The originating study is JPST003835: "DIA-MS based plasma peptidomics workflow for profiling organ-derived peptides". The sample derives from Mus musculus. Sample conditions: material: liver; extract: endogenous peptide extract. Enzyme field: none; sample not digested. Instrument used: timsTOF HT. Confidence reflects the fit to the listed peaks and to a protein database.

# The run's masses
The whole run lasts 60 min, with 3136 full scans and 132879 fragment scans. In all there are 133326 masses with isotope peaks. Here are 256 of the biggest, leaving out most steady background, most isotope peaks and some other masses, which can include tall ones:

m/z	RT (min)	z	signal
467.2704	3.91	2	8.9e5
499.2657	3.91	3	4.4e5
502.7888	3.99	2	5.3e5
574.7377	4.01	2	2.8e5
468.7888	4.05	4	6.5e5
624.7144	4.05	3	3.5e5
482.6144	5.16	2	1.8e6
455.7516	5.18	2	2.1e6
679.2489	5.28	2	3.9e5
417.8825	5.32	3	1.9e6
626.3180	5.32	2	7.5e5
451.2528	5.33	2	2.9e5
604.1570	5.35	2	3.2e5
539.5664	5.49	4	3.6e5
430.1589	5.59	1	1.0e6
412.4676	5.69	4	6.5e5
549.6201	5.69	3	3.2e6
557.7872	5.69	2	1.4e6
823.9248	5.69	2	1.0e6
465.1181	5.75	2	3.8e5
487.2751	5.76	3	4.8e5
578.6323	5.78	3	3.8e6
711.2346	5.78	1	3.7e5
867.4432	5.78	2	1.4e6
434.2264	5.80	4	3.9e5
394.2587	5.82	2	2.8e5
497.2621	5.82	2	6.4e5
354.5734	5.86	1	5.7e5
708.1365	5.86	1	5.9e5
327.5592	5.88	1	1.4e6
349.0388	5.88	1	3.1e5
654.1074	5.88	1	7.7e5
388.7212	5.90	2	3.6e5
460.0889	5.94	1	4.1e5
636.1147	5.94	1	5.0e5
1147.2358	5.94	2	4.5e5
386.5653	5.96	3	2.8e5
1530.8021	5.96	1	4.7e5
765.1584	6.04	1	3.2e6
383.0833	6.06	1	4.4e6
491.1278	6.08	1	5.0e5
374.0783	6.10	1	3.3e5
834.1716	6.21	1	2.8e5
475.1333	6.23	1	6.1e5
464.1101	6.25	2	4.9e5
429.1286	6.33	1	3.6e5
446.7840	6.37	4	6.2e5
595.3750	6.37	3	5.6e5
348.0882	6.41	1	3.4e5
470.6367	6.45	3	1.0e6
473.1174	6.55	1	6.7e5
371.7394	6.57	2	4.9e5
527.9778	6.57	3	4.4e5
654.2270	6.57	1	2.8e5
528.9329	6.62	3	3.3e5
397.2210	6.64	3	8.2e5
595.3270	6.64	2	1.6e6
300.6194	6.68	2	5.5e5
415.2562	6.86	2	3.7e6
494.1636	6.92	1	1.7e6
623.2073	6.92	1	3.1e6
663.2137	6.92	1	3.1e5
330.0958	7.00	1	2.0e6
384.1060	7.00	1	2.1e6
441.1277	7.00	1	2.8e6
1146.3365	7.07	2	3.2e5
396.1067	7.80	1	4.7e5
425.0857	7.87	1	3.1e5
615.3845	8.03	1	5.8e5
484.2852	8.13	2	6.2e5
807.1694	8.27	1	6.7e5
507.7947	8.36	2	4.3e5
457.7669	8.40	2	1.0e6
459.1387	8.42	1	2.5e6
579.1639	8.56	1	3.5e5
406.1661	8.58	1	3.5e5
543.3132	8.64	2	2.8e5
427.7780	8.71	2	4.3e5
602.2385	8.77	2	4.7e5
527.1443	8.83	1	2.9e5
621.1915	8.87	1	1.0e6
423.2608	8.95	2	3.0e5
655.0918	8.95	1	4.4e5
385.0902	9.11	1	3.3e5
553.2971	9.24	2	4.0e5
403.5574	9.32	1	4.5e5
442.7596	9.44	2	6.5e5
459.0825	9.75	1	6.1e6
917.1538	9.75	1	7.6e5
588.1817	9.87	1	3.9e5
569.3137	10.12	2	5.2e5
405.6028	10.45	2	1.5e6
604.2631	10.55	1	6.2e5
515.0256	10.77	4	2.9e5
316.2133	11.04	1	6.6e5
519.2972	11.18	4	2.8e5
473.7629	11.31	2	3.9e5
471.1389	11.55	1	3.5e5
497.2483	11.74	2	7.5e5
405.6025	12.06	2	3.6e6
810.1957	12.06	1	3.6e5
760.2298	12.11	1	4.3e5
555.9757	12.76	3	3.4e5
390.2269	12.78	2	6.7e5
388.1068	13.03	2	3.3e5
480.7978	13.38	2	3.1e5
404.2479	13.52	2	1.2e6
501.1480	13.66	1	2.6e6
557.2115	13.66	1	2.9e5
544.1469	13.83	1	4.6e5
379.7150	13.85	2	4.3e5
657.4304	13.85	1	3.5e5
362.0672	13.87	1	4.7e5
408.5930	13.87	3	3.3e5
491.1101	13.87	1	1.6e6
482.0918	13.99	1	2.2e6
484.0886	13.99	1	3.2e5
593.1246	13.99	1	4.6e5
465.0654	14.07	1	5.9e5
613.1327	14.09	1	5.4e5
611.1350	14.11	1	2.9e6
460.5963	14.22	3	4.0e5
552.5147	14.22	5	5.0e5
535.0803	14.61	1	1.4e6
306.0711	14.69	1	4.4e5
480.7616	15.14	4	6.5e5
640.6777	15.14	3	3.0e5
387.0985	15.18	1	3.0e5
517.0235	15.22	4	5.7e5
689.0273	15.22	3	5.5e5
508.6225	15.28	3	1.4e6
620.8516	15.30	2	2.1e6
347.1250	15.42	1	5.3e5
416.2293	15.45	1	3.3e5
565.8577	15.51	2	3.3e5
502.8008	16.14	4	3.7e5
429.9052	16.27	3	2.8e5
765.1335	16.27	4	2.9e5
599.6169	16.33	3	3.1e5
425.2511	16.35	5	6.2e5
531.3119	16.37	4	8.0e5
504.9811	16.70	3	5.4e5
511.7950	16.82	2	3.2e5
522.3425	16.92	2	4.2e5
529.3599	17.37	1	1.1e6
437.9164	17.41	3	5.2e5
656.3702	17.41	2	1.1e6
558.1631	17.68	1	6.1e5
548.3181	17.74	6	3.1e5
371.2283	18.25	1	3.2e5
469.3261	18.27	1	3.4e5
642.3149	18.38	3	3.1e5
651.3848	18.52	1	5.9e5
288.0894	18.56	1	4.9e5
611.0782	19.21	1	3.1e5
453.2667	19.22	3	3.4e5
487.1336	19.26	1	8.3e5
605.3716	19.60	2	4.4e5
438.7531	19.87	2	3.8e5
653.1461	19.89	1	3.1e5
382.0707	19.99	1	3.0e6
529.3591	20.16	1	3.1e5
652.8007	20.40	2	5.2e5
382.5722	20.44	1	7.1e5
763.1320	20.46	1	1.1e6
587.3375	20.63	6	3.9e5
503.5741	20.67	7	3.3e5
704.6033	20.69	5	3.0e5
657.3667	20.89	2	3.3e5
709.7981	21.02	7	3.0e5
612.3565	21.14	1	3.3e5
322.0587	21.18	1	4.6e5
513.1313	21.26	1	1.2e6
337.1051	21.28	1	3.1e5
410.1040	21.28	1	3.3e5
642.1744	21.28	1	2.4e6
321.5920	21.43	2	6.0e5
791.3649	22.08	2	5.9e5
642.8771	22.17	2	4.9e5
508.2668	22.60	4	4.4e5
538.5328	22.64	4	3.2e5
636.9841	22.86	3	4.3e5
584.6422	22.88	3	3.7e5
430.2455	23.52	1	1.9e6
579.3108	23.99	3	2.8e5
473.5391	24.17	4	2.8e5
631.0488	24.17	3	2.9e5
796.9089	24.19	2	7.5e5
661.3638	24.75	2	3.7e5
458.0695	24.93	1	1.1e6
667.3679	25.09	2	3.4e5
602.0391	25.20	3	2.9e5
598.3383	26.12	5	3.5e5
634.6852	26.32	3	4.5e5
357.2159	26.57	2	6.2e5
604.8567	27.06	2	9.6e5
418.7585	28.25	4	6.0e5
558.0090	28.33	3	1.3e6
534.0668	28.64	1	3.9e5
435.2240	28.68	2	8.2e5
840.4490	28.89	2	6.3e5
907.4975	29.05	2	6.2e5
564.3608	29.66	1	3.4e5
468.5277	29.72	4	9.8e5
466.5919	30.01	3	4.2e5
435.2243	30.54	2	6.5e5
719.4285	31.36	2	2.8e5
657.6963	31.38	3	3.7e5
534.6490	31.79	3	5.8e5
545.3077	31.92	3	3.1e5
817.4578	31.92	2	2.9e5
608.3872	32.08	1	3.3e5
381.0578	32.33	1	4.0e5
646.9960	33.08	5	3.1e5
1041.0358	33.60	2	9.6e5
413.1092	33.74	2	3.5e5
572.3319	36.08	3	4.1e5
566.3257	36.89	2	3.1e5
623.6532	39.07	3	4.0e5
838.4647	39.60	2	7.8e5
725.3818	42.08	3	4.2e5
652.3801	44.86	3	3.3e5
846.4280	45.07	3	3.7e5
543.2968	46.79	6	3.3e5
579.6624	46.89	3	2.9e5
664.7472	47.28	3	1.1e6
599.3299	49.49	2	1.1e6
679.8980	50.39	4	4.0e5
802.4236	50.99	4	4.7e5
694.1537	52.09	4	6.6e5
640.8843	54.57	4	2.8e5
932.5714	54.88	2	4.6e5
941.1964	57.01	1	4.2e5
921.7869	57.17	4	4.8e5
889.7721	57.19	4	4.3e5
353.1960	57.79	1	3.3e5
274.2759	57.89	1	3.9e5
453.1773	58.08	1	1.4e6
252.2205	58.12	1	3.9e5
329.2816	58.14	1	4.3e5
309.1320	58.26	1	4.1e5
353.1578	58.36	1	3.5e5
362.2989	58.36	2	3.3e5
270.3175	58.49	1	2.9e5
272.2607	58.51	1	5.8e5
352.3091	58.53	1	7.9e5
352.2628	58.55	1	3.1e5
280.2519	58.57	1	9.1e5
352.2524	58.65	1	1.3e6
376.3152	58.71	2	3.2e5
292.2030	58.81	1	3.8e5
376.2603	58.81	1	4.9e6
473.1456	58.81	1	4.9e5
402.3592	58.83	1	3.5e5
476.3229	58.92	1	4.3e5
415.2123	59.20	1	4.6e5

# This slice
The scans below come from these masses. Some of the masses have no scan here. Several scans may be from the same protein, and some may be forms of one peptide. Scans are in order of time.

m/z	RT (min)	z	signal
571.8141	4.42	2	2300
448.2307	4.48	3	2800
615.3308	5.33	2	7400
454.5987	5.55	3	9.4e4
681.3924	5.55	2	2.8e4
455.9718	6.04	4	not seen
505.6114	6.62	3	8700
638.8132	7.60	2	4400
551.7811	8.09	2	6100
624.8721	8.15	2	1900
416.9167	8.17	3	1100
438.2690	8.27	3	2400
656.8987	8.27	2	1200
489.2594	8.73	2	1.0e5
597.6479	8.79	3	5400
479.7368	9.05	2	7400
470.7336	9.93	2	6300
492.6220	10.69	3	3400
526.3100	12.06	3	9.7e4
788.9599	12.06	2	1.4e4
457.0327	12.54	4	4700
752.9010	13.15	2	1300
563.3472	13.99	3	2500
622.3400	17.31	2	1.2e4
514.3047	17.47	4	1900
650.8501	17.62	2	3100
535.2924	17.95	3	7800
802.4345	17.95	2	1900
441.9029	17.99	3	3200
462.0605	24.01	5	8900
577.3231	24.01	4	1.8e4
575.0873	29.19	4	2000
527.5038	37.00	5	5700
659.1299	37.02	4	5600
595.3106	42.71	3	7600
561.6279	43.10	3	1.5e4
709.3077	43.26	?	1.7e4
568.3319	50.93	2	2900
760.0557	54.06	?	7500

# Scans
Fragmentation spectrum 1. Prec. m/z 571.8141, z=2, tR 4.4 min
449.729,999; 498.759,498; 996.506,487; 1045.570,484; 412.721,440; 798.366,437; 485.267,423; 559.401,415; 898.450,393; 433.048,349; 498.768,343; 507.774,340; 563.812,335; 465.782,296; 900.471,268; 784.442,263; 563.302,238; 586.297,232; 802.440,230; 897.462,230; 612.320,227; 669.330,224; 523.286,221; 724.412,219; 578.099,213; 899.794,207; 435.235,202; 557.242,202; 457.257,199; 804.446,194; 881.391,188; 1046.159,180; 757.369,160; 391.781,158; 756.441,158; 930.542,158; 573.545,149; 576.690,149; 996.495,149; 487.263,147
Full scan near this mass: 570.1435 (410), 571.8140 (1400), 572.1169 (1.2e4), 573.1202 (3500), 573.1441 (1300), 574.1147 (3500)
Peak assignments:
y7: 802.440
y8 +K: 930.542
y9 +D: 1045.570
y9++: 523.286
b5: 612.320
b6 +G: 669.330
b7 +E: 798.366
b9 +VV: 996.506
b9++: 498.759
y4-NH3: 457.257
y7-H2O: 784.442
precursor-NH3++: 563.302
First choice: PDKDRGEVVK
Certainty: 99%
Protein: Acyl-coenzyme A synthetase ACSM1, mitochondrial (Acsm1, Q91VA0)

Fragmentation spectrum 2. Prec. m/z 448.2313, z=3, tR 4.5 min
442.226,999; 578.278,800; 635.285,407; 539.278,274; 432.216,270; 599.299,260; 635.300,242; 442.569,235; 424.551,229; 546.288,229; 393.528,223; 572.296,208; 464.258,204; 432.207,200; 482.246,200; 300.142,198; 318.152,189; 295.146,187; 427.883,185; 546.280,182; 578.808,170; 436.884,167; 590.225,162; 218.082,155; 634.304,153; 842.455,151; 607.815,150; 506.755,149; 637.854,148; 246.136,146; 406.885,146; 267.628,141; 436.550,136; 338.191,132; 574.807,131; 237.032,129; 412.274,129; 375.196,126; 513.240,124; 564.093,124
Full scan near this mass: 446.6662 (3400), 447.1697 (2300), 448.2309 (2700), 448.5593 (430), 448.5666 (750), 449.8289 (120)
Peak assignments:
y5: 578.278
y9++: 539.278
y10++ +H: 607.815
y10-NH3++: 599.299
b4-NH3++: 267.628
b5-H2O: 634.304
b5-NH3: 635.285
b5-NH3++: 318.152
b7-NH3++: 432.207
b9-H2O++: 546.280
precursor-H2O+++: 442.226
First choice: QHRETLDTKSQ
Certainty: 90%
Protein: 3 beta-hydroxysteroid dehydrogenase/Delta 5-->4-isomerase type 2 (Hsd3b2, P26149) (or a close relative)

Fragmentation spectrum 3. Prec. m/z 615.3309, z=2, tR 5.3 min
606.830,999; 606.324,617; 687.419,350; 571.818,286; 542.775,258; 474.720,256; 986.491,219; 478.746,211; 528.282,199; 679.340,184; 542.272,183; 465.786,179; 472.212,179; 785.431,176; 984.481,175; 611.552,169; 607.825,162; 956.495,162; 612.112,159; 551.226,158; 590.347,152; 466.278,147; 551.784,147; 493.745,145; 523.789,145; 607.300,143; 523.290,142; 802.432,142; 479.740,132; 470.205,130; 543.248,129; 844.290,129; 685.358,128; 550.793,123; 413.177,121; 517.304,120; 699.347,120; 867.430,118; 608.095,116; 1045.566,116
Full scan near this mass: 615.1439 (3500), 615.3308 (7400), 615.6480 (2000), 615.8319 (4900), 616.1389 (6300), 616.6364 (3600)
Compared with scan 1, the neutral mass is about 87.03 Da heavier. Recurring here: scan 1's y7, y9 and y9++. Moved by the same mass, divided by the ion's charge: that scan's b5 to 699.347 (b6 here), b9++ to 542.272 (b10++ here).
Peak assignments:
y6: 687.419
y7 +D: 802.432
y9 +DK: 1045.566
y9++: 523.290
y10++ +P: 571.818
b5: 543.248
b6 +R: 699.347
b9 +GEV: 984.481
b10++ +V: 542.272
y7-NH3: 785.431
precursor-H2O++: 606.324
precursor-NH3++: 606.830
y9++ isotope: 523.789
First choice: SPDKDRGEVVK
Certainty: 99%
Protein: Acyl-coenzyme A synthetase ACSM1, mitochondrial (Acsm1, Q91VA0)

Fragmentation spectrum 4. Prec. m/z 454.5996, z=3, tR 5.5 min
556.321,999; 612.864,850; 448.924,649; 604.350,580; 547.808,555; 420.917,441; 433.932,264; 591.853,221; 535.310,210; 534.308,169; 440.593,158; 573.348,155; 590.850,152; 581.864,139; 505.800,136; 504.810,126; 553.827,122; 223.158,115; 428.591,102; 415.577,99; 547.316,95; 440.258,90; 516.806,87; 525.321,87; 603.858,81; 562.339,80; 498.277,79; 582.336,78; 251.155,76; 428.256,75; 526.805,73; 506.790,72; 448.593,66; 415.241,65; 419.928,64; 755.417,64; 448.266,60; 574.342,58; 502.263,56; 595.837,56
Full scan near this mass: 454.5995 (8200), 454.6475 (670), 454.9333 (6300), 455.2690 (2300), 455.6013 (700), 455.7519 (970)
Peak assignments:
y4: 502.263
y6 +PR: 755.417
y8++ +TR: 506.790
y9++ +V: 556.321
y10++ +I: 612.864
y8-NH3++: 498.277
y9-H2O++: 547.316
y9-NH3++: 547.808
y10-H2O++: 603.858
y10-NH3++: 604.350
a2: 223.158
precursor-H2O+++: 448.593
precursor-NH3+++: 448.924
First choice: HIVTRPRERPT
Certainty: 99%
Protein: NADH dehydrogenase [ubiquinone] 1 beta subcomplex subunit 9 (Ndufb9, Q9CQJ8)

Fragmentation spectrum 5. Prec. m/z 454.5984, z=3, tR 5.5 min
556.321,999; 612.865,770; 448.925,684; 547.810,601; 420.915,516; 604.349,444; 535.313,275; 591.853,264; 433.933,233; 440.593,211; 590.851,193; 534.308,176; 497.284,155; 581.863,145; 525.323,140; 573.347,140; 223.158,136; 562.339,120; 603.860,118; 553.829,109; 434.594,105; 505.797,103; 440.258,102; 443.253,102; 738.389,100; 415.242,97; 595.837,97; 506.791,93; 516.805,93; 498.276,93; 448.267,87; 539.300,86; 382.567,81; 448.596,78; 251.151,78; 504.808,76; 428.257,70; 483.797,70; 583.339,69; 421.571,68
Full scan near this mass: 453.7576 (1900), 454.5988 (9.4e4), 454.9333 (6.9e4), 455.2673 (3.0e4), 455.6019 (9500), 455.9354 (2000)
The same precursor as scan 4 and at about the same time. Recurring here: that scan's y8++, y9++ and y10++.
Peak assignments:
y8++: 506.791
y9++ +V: 556.321
y10++ +I: 612.865
b2 +HI: 251.151
b9++: 573.347
y6-NH3: 738.389
y8-NH3++: 498.276
y9-NH3++: 547.810
y10-H2O++: 603.860
y10-NH3++: 604.349
a2: 223.158
precursor-H2O+++: 448.596
precursor-NH3+++: 448.925
First choice: HIVTRPRERPT
Certainty: 90%
Protein: NADH dehydrogenase [ubiquinone] 1 beta subcomplex subunit 9 (Ndufb9, Q9CQJ8)

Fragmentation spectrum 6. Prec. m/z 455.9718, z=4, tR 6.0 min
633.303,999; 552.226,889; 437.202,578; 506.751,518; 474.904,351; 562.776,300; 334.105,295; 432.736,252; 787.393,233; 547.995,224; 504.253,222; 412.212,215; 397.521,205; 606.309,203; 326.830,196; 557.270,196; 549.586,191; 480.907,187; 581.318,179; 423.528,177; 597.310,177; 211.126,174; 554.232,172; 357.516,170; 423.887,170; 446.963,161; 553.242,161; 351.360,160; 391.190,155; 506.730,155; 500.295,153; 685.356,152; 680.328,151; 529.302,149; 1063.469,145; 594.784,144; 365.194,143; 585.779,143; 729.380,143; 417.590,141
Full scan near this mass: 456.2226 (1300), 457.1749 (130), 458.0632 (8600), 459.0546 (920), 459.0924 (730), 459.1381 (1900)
Peak assignments:
y3 +MMR: 437.202
y4 +D: 552.226
y5 +K: 680.328
y9++: 594.784
b4: 504.253
b5 +E: 633.303
b8++ +HKN: 506.751
b10+++ +EK: 423.887
b13+++ +DMM: 549.586
y9-H2O++: 585.779
First choice: ARFEEHKNEKDMMR
Certainty: 99%
Protein: NADH dehydrogenase [ubiquinone] 1 beta subcomplex subunit 9 (Ndufb9, Q9CQJ8)

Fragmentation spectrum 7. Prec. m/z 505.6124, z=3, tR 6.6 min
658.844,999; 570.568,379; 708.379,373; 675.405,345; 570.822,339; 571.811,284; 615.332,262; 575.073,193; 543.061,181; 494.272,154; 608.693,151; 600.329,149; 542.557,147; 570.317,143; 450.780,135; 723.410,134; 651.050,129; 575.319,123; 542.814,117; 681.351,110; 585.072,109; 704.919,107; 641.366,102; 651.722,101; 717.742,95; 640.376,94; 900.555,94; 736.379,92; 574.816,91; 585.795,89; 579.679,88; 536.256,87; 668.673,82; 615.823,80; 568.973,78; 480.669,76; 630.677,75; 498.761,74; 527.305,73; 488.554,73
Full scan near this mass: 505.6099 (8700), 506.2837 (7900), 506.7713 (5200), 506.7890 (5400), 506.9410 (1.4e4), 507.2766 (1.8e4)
Peak assignments:
y10++: 571.811
y11++ +S: 615.332
y12++ +S: 658.844
y13++ +V: 708.379
b11++: 585.795
First choice: VVSSPDKDRGEVVK
Certainty: 90%
Protein: Acyl-coenzyme A synthetase ACSM1, mitochondrial (Acsm1, Q91VA0)

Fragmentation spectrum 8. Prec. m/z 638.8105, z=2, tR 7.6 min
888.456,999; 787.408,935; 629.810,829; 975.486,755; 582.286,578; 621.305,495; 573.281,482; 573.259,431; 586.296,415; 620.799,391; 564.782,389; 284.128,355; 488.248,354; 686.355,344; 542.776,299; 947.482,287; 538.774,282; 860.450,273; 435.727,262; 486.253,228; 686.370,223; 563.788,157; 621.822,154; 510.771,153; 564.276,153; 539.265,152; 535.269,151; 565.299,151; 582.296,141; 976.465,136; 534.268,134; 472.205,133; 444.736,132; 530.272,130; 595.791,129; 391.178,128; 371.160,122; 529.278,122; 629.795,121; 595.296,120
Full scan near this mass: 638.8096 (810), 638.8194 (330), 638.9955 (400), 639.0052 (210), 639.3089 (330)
Peak assignments:
y5: 573.281
y6 +I: 686.355
y7 +T: 787.408
y8 +T: 888.456
y8++: 444.736
y9 +S: 975.486
y9++: 488.248
y10++ +T: 538.774
y11++ +S: 582.286
b8: 860.450
b9 +S: 947.482
b10++ +H: 542.776
b11++ +S: 586.296
y8-H2O++: 435.727
b3-H2O: 284.128
b4-H2O: 371.160
b5-H2O: 472.205
b6-H2O: 573.259
b10-NH3++: 534.268
precursor-H2O++: 629.810
First choice: (+42.01)-ASTSTTIRSHSS
Certainty: 99%
Protein: Keratin, type II cytoskeletal 6A (KRT6A, P02538, Homo sapiens) (or a close relative), a common contaminant

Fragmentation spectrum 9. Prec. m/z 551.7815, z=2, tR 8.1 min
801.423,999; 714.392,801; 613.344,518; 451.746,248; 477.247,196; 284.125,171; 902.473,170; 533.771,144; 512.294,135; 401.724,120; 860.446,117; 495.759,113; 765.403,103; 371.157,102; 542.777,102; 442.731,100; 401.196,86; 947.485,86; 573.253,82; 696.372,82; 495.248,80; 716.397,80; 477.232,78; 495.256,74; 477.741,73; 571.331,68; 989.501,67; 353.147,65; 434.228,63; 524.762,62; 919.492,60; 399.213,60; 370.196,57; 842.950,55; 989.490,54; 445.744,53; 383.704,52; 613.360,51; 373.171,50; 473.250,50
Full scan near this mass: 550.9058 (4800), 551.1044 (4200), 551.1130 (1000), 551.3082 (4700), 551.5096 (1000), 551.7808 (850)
Compared with scan 8, this peptide measures about 174.06 Da lighter. Recurring here: scan 8's b8 and b9. Moved by the same mass: that scan's y5 to 399.213 (y3 here), y6 to 512.294 (y4 here), y7 to 613.344 (y5 here), y8 to 714.392 (y6 here), y9 to 801.423 (y7 here).
Peak assignments:
y3 +RSH: 399.213
y4 +I: 512.294
y5 +T: 613.344
y6 +T: 714.392
y7 +S: 801.423
y8 +T: 902.473
y8++: 451.746
y9 +S: 989.501
y9++: 495.256
b8: 860.446
b9 +S: 947.485
y6-H2O: 696.372
y8-H2O++: 442.731
b3-H2O: 284.125
b4-H2O: 371.157
b6-H2O: 573.253
a9: 919.492
precursor-H2O++: 542.777
First choice: (+42.01)-ASTSTTIRSH
Certainty: 99%
Protein: Keratin, type II cytoskeletal 6A (KRT6A, P02538, Homo sapiens) (or a close relative), a common contaminant

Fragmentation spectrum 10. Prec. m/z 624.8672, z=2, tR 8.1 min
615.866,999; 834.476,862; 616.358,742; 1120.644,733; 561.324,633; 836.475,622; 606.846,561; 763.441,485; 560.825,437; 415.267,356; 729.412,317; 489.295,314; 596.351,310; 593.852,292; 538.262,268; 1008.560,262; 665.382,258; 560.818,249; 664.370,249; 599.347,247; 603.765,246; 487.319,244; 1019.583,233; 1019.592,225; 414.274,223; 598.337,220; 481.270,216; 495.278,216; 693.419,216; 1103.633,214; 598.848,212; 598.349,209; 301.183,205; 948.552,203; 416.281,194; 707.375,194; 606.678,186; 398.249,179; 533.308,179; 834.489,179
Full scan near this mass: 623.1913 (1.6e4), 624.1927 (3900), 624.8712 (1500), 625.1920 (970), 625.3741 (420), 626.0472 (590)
Peak assignments:
y4: 414.274
y6 +SY: 664.370
y7 +V: 763.441
y8 +A: 834.476
y10 +GK: 1019.592
y11 +T: 1120.644
y11++: 560.825
b4: 415.267
b9: 948.552
precursor-H2O++: 615.866
precursor-NH3++: 616.358
First choice: KTGKAVSYLGPK
Certainty: 99%
Protein: Copper transport protein ATOX1 (Atox1, O08997)

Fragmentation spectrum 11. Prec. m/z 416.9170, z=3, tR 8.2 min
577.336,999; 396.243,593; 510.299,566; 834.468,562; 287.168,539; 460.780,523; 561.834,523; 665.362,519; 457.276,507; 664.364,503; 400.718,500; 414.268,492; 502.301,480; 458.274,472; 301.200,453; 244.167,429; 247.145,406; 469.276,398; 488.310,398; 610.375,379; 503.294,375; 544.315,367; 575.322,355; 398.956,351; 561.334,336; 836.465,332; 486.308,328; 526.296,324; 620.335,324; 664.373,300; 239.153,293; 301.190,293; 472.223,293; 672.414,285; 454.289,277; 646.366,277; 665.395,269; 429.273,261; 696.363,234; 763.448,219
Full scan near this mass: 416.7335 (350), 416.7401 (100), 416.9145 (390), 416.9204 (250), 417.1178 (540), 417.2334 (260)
Same neutral mass as scan 10, in a different charge state and at about the same time. Recurring here: scan 10's y4, y6, y7 and y8.
Peak assignments:
y2 +PK: 244.167
y3 +G: 301.190
y4 +L: 414.268
y5 +Y: 577.336
y6 +S: 664.364
y7 +V: 763.448
y8 +A: 834.468
y10++ +GK: 510.299
b3 +KTG: 287.168
b5 +KA: 486.308
b7 +VS: 672.414
b10++ +YLG: 503.294
y6-H2O: 646.366
b5-NH3: 469.276
First choice: KTGKAVSYLGPK
Certainty: 99%
Protein: Copper transport protein ATOX1 (Atox1, O08997)

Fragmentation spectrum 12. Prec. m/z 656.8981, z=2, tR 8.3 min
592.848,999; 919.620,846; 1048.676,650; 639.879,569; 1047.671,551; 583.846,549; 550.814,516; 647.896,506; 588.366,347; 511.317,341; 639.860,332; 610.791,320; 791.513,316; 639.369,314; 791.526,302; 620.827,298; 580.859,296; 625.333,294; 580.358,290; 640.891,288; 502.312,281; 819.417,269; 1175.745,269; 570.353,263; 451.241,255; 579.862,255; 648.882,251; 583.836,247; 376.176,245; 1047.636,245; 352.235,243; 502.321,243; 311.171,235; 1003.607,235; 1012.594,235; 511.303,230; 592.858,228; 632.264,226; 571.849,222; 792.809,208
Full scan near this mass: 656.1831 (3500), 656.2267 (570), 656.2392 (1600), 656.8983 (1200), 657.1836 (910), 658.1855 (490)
Peak assignments:
y6: 791.513
y7 +K: 919.620
y8 +Q: 1047.671
y9 +Q: 1175.745
y9++: 588.366
b8: 1003.607
b8++: 502.312
b9++ +Y: 583.846
y9-NH3++: 579.862
b3-H2O: 376.176
precursor-H2O++: 647.896
y9-NH3++ isotope: 580.358
y9-NH3++ 2nd isotope: 580.859
y8 isotope: 1048.676
First choice: HQQKVLRLYK
Certainty: 99%
Protein: NADH dehydrogenase [ubiquinone] 1 beta subcomplex subunit 9 (Ndufb9, Q9CQJ8)

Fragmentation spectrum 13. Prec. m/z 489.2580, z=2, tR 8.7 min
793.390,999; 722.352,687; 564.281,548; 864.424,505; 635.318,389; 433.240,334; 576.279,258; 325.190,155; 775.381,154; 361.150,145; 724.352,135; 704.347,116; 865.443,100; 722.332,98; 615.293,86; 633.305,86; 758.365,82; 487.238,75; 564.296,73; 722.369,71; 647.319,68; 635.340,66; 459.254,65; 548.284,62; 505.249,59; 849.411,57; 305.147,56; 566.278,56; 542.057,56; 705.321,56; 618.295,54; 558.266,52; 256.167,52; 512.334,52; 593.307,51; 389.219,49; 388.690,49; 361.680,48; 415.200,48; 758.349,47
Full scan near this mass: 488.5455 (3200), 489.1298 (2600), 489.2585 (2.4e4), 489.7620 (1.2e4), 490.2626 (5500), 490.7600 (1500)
Peak assignments:
y3 +SQA: 305.147
y4 +K: 433.240
y5 +M: 564.281
y6 +A: 635.318
y7 +S: 722.352
y7++: 361.680
y8 +A: 793.390
y9 +A: 864.424
b3 +LAA: 256.167
y6-NH3: 618.295
y7-H2O: 704.347
y7-NH3: 705.321
y8-H2O: 775.381
y8-NH3++: 388.690
b4-H2O: 325.190
First choice: LAASAMKSQA
Certainty: 99%
Protein: HIG1 domain family member 2A (Higd2a, Q9CQJ1)

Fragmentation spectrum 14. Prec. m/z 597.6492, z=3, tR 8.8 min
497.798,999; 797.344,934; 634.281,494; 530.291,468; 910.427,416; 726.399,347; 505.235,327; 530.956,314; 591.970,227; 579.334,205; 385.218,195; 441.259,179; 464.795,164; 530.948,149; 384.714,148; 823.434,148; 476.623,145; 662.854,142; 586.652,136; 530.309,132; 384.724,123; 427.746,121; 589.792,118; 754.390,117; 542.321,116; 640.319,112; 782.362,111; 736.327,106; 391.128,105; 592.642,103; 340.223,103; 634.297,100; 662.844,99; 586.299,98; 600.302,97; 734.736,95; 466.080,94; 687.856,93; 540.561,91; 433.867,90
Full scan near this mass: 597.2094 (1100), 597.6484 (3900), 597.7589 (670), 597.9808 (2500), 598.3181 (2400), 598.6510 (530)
Peak assignments:
y4: 505.235
y5 +E: 634.281
y6 +Y: 797.344
y7 +L: 910.427
y12++: 726.399
y13+++ +H: 530.291
b6: 640.319
b7++ +K: 384.714
b8++ +L: 441.259
b9++ +L: 497.798
b10++ +Y: 579.334
precursor-NH3+++: 591.970
First choice: AMHKATKLLYESRDQ
Certainty: 99%
Protein: Zinc finger FYVE domain-containing protein 21 (Zfyve21, Q8VCM3)

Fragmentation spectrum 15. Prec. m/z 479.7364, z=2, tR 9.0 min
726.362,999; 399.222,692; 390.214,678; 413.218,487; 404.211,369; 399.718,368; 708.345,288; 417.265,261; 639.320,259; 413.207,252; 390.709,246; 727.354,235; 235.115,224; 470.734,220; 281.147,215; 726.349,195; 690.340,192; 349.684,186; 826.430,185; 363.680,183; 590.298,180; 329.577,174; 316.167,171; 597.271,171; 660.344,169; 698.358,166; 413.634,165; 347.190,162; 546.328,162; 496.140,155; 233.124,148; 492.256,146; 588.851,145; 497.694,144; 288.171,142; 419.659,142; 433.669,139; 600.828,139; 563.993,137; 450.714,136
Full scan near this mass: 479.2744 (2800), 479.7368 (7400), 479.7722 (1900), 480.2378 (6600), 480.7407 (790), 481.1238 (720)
Peak assignments:
b4: 492.256
b5 +F: 639.320
b6 +S: 726.362
b6++: 363.680
b7++ +V: 413.218
b6-H2O: 708.345
b7-H2O++: 404.211
a6: 698.358
precursor-H2O++: 470.734
First choice: PKHEFSVD
Certainty: 90%
Protein: Copper transport protein ATOX1 (Atox1, O08997)

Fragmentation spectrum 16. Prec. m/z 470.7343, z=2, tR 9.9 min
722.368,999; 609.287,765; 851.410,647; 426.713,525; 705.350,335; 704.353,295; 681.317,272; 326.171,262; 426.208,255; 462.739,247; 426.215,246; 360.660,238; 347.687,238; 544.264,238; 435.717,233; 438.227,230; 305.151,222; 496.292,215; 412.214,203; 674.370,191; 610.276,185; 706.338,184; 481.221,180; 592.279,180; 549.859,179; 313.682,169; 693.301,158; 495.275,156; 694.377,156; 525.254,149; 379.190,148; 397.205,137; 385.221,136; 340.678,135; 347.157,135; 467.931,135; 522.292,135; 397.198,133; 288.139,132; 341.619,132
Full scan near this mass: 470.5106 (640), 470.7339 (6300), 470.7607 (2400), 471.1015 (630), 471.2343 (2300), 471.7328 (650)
Peak assignments:
y5: 544.264
y6 +H: 681.317
b3 +MKH: 397.205
b5 +PD: 609.287
b6 +I: 722.368
b7 +E: 851.410
b7++: 426.208
b3-H2O: 379.190
b6-H2O: 704.353
b6-NH3: 705.350
a6: 694.377
int PDI: 326.171
First choice: MKHPDIEA
Certainty: 99%
Protein: Cytochrome P450 2A5 (Cyp2a5, P20852)

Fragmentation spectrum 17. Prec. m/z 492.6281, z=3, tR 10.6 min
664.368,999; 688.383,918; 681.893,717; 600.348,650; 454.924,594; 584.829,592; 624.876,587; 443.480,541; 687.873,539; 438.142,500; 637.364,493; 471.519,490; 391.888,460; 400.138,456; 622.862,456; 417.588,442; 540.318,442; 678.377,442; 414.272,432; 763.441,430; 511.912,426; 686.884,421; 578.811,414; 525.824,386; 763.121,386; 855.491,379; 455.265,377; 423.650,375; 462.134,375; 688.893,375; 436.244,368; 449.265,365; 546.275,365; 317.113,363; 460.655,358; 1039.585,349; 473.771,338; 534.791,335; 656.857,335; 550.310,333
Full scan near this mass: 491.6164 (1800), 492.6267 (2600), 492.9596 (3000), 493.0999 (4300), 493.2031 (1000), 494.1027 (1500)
Against scan 11, this peptide measures about 227.13 Da heavier. Shared peaks include that scan's y4, y6 and y7.
Peak assignments:
y4: 414.272
y6 +SY: 664.368
y7 +V: 763.441
y12++: 624.876
y13++ +N: 681.893
First choice: LNKTGKAVSYLGPK
Certainty: 90%
Protein: Copper transport protein ATOX1 (Atox1, O08997)

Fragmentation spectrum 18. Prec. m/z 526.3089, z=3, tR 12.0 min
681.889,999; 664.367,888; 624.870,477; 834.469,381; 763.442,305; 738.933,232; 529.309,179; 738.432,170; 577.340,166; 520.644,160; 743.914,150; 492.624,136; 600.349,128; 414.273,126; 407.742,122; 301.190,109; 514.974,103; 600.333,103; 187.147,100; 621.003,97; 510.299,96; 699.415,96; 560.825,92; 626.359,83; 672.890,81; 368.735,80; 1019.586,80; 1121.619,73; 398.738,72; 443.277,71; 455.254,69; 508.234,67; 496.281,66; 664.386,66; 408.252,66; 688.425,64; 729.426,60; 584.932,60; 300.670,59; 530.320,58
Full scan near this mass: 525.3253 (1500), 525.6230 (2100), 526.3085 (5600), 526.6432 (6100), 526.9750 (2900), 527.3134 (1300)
Relative to scan 17, this peptide measures about 101.04 Da heavier. The peaks in common include scan 17's y4, y6, y7, y12++ and y13++.
Peak assignments:
y3 +GPK: 301.190
y4 +L: 414.273
y5 +Y: 577.340
y6 +S: 664.367
y7 +V: 763.442
y8 +A: 834.469
y10 +GK: 1019.586
y10++: 510.299
y11++ +T: 560.825
y12++ +K: 624.870
y13++ +N: 681.889
y14++ +L: 738.432
y14+++: 492.624
b8++: 407.742
y13-H2O++: 672.890
y14-H2O++: 729.426
b8-H2O++: 398.738
a2: 187.147
y14++ isotope: 738.933
First choice: TLNKTGKAVSYLGPK
Certainty: 99%
Protein: Copper transport protein ATOX1 (Atox1, O08997)

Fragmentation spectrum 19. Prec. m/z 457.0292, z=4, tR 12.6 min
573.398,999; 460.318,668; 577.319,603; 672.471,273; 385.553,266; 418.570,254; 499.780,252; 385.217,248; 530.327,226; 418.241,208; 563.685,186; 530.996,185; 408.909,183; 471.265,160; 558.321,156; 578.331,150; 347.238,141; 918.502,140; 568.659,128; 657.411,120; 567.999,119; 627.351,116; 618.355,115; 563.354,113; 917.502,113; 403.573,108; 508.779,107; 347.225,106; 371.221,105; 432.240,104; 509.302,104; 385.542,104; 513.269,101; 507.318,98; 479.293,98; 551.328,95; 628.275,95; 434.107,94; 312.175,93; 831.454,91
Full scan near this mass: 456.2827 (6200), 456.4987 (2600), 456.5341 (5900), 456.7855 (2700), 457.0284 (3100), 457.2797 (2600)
Peak assignments:
y3 +SLK: 347.225
y4 +L: 460.318
y5 +L: 573.398
y6 +V: 672.471
y14+++: 530.327
y15+++ +V: 563.354
b9++: 513.269
b10++ +K: 577.319
b10+++: 385.217
b11+++ +V: 418.241
b10+++ isotope: 385.553
y15+++ isotope: 563.685
First choice: HVMQRKSTGKVLLSLK
Certainty: 90%
Protein: Quinone oxidoreductase-like protein 2 (Cryzl2, Q3UNZ8)

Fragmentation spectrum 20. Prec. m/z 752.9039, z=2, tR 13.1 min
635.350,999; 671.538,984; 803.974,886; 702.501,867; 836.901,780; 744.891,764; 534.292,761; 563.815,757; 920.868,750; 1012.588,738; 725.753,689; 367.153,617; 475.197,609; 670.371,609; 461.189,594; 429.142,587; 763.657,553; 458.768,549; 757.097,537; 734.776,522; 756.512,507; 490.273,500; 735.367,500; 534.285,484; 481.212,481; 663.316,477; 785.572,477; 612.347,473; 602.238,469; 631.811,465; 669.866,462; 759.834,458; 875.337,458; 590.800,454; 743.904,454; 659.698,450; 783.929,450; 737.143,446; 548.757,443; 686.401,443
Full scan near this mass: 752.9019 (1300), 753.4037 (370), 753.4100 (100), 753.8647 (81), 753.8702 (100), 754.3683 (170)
Peak assignments:
y6: 663.316
b9: 1012.588
y4-H2O: 475.197
b12-NH3++: 669.866
precursor-H2O++: 743.904
b12-NH3++ isotope: 670.371
First choice: TRQSLQKAVQQSM
Certainty: 60%
Protein: Tax1-binding protein 3 (Tax1bp3, Q9DBG9), if the peptide is right

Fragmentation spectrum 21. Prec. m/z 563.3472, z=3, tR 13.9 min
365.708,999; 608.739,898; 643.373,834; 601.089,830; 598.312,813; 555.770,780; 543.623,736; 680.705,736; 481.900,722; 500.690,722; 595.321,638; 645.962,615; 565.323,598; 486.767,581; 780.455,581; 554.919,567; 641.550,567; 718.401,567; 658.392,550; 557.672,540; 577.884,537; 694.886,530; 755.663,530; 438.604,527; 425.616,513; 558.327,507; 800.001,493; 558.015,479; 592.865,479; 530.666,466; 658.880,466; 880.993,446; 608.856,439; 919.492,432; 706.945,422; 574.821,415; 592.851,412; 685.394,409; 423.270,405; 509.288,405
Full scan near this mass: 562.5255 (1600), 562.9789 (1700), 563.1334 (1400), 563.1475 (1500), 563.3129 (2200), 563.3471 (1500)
Peak assignments:
b5: 643.373
b6++ +S: 365.708
b10++: 558.327
precursor-NH3+++: 557.672
First choice: VMQRKSTGKVLLSLK
Certainty: 60%
Protein: Quinone oxidoreductase-like protein 2 (Cryzl2, Q3UNZ8), if the peptide is right

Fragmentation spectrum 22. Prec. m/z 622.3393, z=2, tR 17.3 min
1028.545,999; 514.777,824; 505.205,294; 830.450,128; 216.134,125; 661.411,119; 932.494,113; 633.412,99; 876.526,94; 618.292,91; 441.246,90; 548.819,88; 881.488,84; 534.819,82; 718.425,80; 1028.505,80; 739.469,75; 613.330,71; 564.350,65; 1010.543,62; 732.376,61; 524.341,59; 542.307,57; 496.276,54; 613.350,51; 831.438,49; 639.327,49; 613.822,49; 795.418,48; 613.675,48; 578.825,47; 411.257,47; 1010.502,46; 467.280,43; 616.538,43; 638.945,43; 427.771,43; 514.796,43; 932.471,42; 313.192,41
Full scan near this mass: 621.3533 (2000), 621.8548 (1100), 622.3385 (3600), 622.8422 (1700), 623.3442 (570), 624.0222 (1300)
Peak assignments:
y4: 505.205
y5 +L: 618.292
y7 +VI: 830.450
y9 +PT: 1028.545
y9++: 514.777
y10++ +K: 578.825
b2 +SK: 216.134
b3 +P: 313.192
b7: 739.469
b8 +H: 876.526
b9++ +G: 467.280
b10++ +Y: 548.819
y9-H2O: 1010.543
b5-NH3: 496.276
precursor-H2O++: 613.330
precursor-NH3++: 613.822
int PTVILH: 661.411
First choice: SKPTVILHGYE
Certainty: 99%
Protein: Cytochrome P450 2C29 (Cyp2c29, Q64458)

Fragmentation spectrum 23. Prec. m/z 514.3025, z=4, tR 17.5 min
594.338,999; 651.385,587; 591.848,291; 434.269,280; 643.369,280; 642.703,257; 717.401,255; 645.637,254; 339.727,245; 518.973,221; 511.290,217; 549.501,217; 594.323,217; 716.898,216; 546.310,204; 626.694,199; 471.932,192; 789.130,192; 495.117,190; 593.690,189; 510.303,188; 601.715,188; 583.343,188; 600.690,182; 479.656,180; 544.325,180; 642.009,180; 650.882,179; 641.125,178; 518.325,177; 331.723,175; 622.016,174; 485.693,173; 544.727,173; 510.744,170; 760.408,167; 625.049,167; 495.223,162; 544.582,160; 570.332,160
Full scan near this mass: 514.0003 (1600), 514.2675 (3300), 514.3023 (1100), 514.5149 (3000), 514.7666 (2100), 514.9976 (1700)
Peak assignments:
y10++: 594.338
y11++ +L: 650.882
y16+++: 642.703
b7++: 434.269
b15+++: 600.690
b10-NH3++: 546.310
First choice: KKTKHMLPSGFRKFLVH
Certainty: 90%
Protein: Large ribosomal subunit protein eL32 (Rpl32, P62911)

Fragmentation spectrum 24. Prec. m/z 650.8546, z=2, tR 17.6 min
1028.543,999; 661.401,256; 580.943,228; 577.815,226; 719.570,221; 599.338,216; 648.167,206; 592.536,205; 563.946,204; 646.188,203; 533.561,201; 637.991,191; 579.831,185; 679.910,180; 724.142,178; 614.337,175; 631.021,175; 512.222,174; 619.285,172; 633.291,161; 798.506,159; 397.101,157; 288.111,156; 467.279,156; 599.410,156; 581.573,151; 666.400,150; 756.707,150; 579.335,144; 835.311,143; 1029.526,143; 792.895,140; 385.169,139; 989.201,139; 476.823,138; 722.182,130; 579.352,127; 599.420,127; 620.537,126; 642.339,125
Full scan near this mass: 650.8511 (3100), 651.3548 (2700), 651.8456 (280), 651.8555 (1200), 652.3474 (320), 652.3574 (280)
Peak assignments:
y9: 1028.543
b9++: 467.279
precursor-NH3++: 642.339
First choice: GSKPTVILHGYE
Certainty: 60%
Protein: Cytochrome P450 2C29 (Cyp2c29, Q64458), if the peptide is right

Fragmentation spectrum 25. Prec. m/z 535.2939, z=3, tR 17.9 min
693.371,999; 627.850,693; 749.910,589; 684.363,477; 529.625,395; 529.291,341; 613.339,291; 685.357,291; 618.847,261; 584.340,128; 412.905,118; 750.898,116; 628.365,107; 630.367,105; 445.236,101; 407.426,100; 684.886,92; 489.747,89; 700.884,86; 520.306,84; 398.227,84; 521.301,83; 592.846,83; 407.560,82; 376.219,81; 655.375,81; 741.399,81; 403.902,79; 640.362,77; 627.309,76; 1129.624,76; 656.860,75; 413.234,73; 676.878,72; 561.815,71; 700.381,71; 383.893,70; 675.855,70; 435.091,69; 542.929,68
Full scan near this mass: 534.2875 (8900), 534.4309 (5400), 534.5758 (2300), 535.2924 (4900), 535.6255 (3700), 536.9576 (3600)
Peak assignments:
b5: 613.339
b9++: 520.306
b10++ +Q: 584.340
b11++ +S: 627.850
b12++ +M: 693.371
b13++ +L: 749.910
b7-NH3++: 398.227
b11-H2O++: 618.847
b12-H2O++: 684.363
b13-NH3++: 741.399
precursor-H2O+++: 529.291
precursor-NH3+++: 529.625
First choice: RQSLQKAVQQSMLS
Certainty: 90%
Protein: Tax1-binding protein 3 (Tax1bp3, Q9DBG9)

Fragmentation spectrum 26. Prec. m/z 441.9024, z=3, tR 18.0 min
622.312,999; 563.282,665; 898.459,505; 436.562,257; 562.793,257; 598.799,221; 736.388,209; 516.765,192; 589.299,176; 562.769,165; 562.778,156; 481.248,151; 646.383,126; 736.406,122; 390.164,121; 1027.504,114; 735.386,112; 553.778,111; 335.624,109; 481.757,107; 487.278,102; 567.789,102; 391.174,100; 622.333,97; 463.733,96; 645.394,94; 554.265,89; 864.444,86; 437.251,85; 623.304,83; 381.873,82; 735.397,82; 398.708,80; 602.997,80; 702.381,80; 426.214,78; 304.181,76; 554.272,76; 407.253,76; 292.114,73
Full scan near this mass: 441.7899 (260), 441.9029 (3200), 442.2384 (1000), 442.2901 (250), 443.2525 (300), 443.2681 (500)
Peak assignments:
y4: 622.312
y5 +L: 735.397
y6 +Y: 898.459
y7 +E: 1027.504
y8++ +P: 562.778
b5: 589.299
b6 +L: 702.381
y8-H2O++: 553.778
y8-NH3++: 554.265
int PEY: 390.164
int LHR: 407.253
First choice: KAPEYLHRFY
Certainty: 99%
Protein: Ras GTPase-activating protein-binding protein 2 (G3bp2, P97379)

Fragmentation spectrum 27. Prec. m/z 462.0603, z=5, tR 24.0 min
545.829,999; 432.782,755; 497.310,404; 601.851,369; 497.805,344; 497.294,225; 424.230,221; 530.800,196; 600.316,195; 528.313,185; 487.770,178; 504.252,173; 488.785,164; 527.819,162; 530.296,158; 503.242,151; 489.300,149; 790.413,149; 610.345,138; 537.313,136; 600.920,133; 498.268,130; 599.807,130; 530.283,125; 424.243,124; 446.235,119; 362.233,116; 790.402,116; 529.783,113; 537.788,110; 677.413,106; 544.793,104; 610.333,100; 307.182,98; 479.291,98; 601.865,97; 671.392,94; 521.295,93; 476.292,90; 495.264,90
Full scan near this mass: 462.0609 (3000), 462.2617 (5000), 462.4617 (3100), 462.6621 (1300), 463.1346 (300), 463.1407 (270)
Peak assignments:
y7++: 432.782
y8++ +E: 497.294
y9++ +P: 545.829
y10++ +E: 610.345
b4: 504.252
b7 +TGK: 790.413
b8++ +T: 446.235
y5-NH3: 677.413
y8-NH3++: 488.785
y9-NH3++: 537.313
b11-H2O++: 599.807
First choice: (+42.01)-AFKDTGKTPVEPEVAIHRIR
Certainty: 90%
Protein: Small ribosomal subunit protein uS10 (Rps20, P60867)

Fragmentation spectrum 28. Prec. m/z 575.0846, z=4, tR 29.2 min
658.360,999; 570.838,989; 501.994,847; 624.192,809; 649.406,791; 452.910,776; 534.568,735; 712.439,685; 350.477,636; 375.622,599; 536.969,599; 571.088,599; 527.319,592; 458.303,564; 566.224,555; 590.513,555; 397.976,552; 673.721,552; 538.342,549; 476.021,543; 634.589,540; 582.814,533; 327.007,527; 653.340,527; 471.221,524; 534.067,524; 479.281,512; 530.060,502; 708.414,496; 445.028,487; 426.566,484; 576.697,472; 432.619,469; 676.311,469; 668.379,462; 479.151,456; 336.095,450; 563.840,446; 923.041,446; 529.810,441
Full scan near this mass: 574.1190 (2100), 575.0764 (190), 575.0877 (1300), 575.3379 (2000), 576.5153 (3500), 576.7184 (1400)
Peak assignments:
y5: 649.406
b9++: 582.814
b17+++: 673.721
b11-NH3++: 653.340
precursor-NH3++++: 570.838
precursor-NH3++++ isotope: 571.088
First choice: PRPEQWKEIASVVKKKNLF
Certainty: 60%
Protein: Aspartate aminotransferase, mitochondrial (Got2, P05202), if the peptide is right

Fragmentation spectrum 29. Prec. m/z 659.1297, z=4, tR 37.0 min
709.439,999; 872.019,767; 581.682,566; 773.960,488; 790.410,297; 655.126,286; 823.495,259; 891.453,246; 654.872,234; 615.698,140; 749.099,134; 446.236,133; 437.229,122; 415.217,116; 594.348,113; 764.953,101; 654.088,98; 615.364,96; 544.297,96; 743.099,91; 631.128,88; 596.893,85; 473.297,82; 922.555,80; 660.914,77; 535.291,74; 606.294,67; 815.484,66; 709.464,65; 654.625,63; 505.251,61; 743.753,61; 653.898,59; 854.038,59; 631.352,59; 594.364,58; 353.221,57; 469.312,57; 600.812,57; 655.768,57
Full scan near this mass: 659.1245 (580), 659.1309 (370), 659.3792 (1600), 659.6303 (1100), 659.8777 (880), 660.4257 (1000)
Compared with scan 27, the neutral mass is about 327.22 Da heavier. Shared peaks include scan 27's b7 and b8++. Moved by the same mass, divided by the ion's charge: that scan's y8++ to 660.914 (y11++ here), y9++ to 709.439 (y12++ here), y10++ to 773.960 (y13++ here).
Peak assignments:
y11++: 660.914
y12++ +P: 709.439
y12+++: 473.297
y13++ +E: 773.960
y14++ +V: 823.495
y15++ +P: 872.019
y15+++: 581.682
y16++ +T: 922.555
y16+++: 615.364
y20+++: 749.099
b7: 790.410
b8 +T: 891.453
b8++: 446.236
b10++ +PV: 544.297
y13-H2O++: 764.953
b8-H2O++: 437.229
b10-H2O++: 535.291
precursor-H2O++++: 654.625
precursor-NH3++++: 654.872
y16+++ isotope: 615.698
precursor-NH3++++ isotope: 655.126
First choice: (+42.01)-AFKDTGKTPVEPEVAIHRIRITL
Certainty: 90%
Protein: Small ribosomal subunit protein uS10 (Rps20, P60867)

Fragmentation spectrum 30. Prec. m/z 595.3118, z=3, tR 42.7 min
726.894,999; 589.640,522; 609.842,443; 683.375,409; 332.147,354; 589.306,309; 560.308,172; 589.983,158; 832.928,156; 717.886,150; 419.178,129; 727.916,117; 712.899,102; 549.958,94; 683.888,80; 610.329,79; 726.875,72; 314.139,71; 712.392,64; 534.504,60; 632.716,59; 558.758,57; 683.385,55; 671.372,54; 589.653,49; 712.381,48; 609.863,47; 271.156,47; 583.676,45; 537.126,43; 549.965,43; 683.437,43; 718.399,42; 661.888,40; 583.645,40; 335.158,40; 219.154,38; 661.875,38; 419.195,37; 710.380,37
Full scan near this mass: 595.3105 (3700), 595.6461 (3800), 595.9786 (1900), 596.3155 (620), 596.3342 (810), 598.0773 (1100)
Peak assignments:
y3 +PDT: 332.147
y4 +S: 419.178
b9++: 560.308
b10++ +V: 609.842
b11++ +F: 683.375
b12++ +S: 726.894
b14++ +PD: 832.928
y3-H2O: 314.139
b12-H2O++: 717.886
precursor-H2O+++: 589.306
precursor-NH3+++: 589.640
First choice: RRPSTFNLFVFSPDT
Certainty: 90%
Protein: Alpha-L-iduronidase (Idua, P48441)

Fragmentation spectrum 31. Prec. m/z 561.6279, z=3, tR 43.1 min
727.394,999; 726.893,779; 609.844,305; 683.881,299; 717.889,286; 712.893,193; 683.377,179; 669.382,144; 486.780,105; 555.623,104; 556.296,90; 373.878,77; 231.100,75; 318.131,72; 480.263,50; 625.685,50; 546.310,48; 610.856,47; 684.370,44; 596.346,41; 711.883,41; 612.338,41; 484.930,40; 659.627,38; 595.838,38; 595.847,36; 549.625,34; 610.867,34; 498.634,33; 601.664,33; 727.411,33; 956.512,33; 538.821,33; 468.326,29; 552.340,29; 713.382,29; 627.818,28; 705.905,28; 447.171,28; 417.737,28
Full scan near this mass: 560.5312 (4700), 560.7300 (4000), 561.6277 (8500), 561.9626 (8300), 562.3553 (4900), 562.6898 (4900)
Against scan 30, the neutral mass is about 101.05 Da lighter. The peaks in common include scan 30's b10++, b11++ and b12++. Moved by the same mass: that scan's y3 to 231.100 (y2 here), y4 to 318.131 (y3 here).
Peak assignments:
y2 +PD: 231.100
y3 +S: 318.131
b8++: 486.780
b10++ +FV: 609.844
b11++ +F: 683.377
b12++ +S: 726.893
b4-NH3: 480.263
b6-H2O: 727.394
b12-H2O++: 717.889
precursor-H2O+++: 555.623
First choice: RRPSTFNLFVFSPD
Certainty: 90%
Protein: Alpha-L-iduronidase (Idua, P48441)

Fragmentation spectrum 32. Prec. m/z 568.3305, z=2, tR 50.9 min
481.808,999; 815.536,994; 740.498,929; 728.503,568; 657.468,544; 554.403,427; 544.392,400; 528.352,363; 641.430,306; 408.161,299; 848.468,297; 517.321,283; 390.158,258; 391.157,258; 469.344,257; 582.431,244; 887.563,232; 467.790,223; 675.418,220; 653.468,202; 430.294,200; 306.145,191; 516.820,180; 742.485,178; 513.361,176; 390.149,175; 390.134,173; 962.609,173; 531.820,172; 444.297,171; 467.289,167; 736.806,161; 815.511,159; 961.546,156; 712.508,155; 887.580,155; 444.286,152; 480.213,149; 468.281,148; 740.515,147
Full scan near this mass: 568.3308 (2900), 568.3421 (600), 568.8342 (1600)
Peak assignments:
y5: 544.392
y6 +L: 657.468
y7 +A: 728.503
y8 +S: 815.536
y9 +F: 962.609
y9++: 481.808
b3 +(+42.01)-MFS: 408.161
b7: 848.468
b8 +L: 961.546
b3-H2O: 390.149
int FSA: 306.145
First choice: (+42.01)-MFSALKKLVG
Certainty: 99%
Protein: Rab-like protein 6 (Rabl6, Q5U3K5)

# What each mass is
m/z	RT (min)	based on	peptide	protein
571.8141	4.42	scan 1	PDKDRGEVVK	Acsm1
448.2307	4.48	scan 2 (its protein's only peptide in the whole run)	QHRETLDTKSQ	Hsd3b2 (or a close relative) (rests on one peptide)
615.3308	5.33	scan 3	SPDKDRGEVVK	Acsm1
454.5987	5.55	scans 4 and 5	HIVTRPRERPT	Ndufb9
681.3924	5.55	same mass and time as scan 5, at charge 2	HIVTRPRERPT	Ndufb9
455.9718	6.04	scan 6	ARFEEHKNEKDMMR	Ndufb9
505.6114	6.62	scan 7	VVSSPDKDRGEVVK	Acsm1
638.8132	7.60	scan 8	(+42.01)-ASTSTTIRSHSS	KRT6A of Homo sapiens (or a close relative), a contaminant
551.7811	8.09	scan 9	(+42.01)-ASTSTTIRSH	KRT6A of Homo sapiens (or a close relative), a contaminant
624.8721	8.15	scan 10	KTGKAVSYLGPK	Atox1
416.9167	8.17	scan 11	KTGKAVSYLGPK	Atox1
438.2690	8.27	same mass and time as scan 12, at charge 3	HQQKVLRLYK	Ndufb9
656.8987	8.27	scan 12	HQQKVLRLYK	Ndufb9
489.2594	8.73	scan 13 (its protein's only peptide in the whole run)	LAASAMKSQA	Higd2a (rests on one peptide)
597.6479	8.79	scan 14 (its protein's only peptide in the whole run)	AMHKATKLLYESRDQ	Zfyve21 (rests on one peptide)
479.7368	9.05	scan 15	PKHEFSVD	Atox1
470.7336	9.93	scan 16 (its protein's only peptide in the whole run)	MKHPDIEA	Cyp2a5 (rests on one peptide)
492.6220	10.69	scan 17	LNKTGKAVSYLGPK	Atox1
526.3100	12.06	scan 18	TLNKTGKAVSYLGPK	Atox1
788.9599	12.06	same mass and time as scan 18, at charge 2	TLNKTGKAVSYLGPK	Atox1
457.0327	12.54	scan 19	HVMQRKSTGKVLLSLK	Cryzl2
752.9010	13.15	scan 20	TRQSLQKAVQQSM (uncertain)	Tax1bp3, if the peptide is right
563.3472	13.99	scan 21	VMQRKSTGKVLLSLK (uncertain)	Cryzl2, if the peptide is right
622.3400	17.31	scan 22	SKPTVILHGYE	Cyp2c29
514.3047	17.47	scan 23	KKTKHMLPSGFRKFLVH	Rpl32
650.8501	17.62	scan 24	GSKPTVILHGYE (uncertain)	Cyp2c29, if the peptide is right
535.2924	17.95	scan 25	RQSLQKAVQQSMLS	Tax1bp3
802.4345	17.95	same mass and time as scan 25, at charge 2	RQSLQKAVQQSMLS	Tax1bp3
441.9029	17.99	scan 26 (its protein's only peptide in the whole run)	KAPEYLHRFY	G3bp2 (rests on one peptide)
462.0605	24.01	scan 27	(+42.01)-AFKDTGKTPVEPEVAIHRIR	Rps20
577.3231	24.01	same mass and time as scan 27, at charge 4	(+42.01)-AFKDTGKTPVEPEVAIHRIR	Rps20
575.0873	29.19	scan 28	PRPEQWKEIASVVKKKNLF (uncertain)	Got2, if the peptide is right
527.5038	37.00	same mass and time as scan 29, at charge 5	(+42.01)-AFKDTGKTPVEPEVAIHRIRITL	Rps20
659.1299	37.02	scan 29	(+42.01)-AFKDTGKTPVEPEVAIHRIRITL	Rps20
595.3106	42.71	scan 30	RRPSTFNLFVFSPDT	Idua
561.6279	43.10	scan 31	RRPSTFNLFVFSPD	Idua
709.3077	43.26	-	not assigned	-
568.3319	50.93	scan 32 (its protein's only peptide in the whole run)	(+42.01)-MFSALKKLVG	Rabl6 (rests on one peptide)
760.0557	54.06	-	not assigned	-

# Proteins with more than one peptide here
- Scans 1, 3 and 7: 3 peptides of Acyl-coenzyme A synthetase ACSM1, mitochondrial (Acsm1, Q91VA0). These scans cover residues 495-508 of its 573 residues.
- Scans 4, 5, 6 and 12: 3 peptides of NADH dehydrogenase [ubiquinone] 1 beta subcomplex subunit 9 (Ndufb9, Q9CQJ8). These scans cover residues 12-21, 46-59 and 169-179 of its 179 residues.
- Scans 8 and 9: 2 peptides of Keratin, type II cytoskeletal 6A (KRT6A, P02538, Homo sapiens), a common contaminant. These scans cover residues 2-13 of its 564 residues.
- Scans 10, 11, 15, 17 and 18: 4 peptides of Copper transport protein ATOX1 (Atox1, O08997). These scans cover residues 2-9 and 54-68 of its 68 residues.
- Scans 27 and 29: 2 peptides of Small ribosomal subunit protein uS10 (Rps20, P60867). These scans cover residues 2-24 of its 119 residues.
- Scans 30 and 31: 2 peptides of Alpha-L-iduronidase (Idua, P48441). These scans cover residues 587-601 of its 634 residues.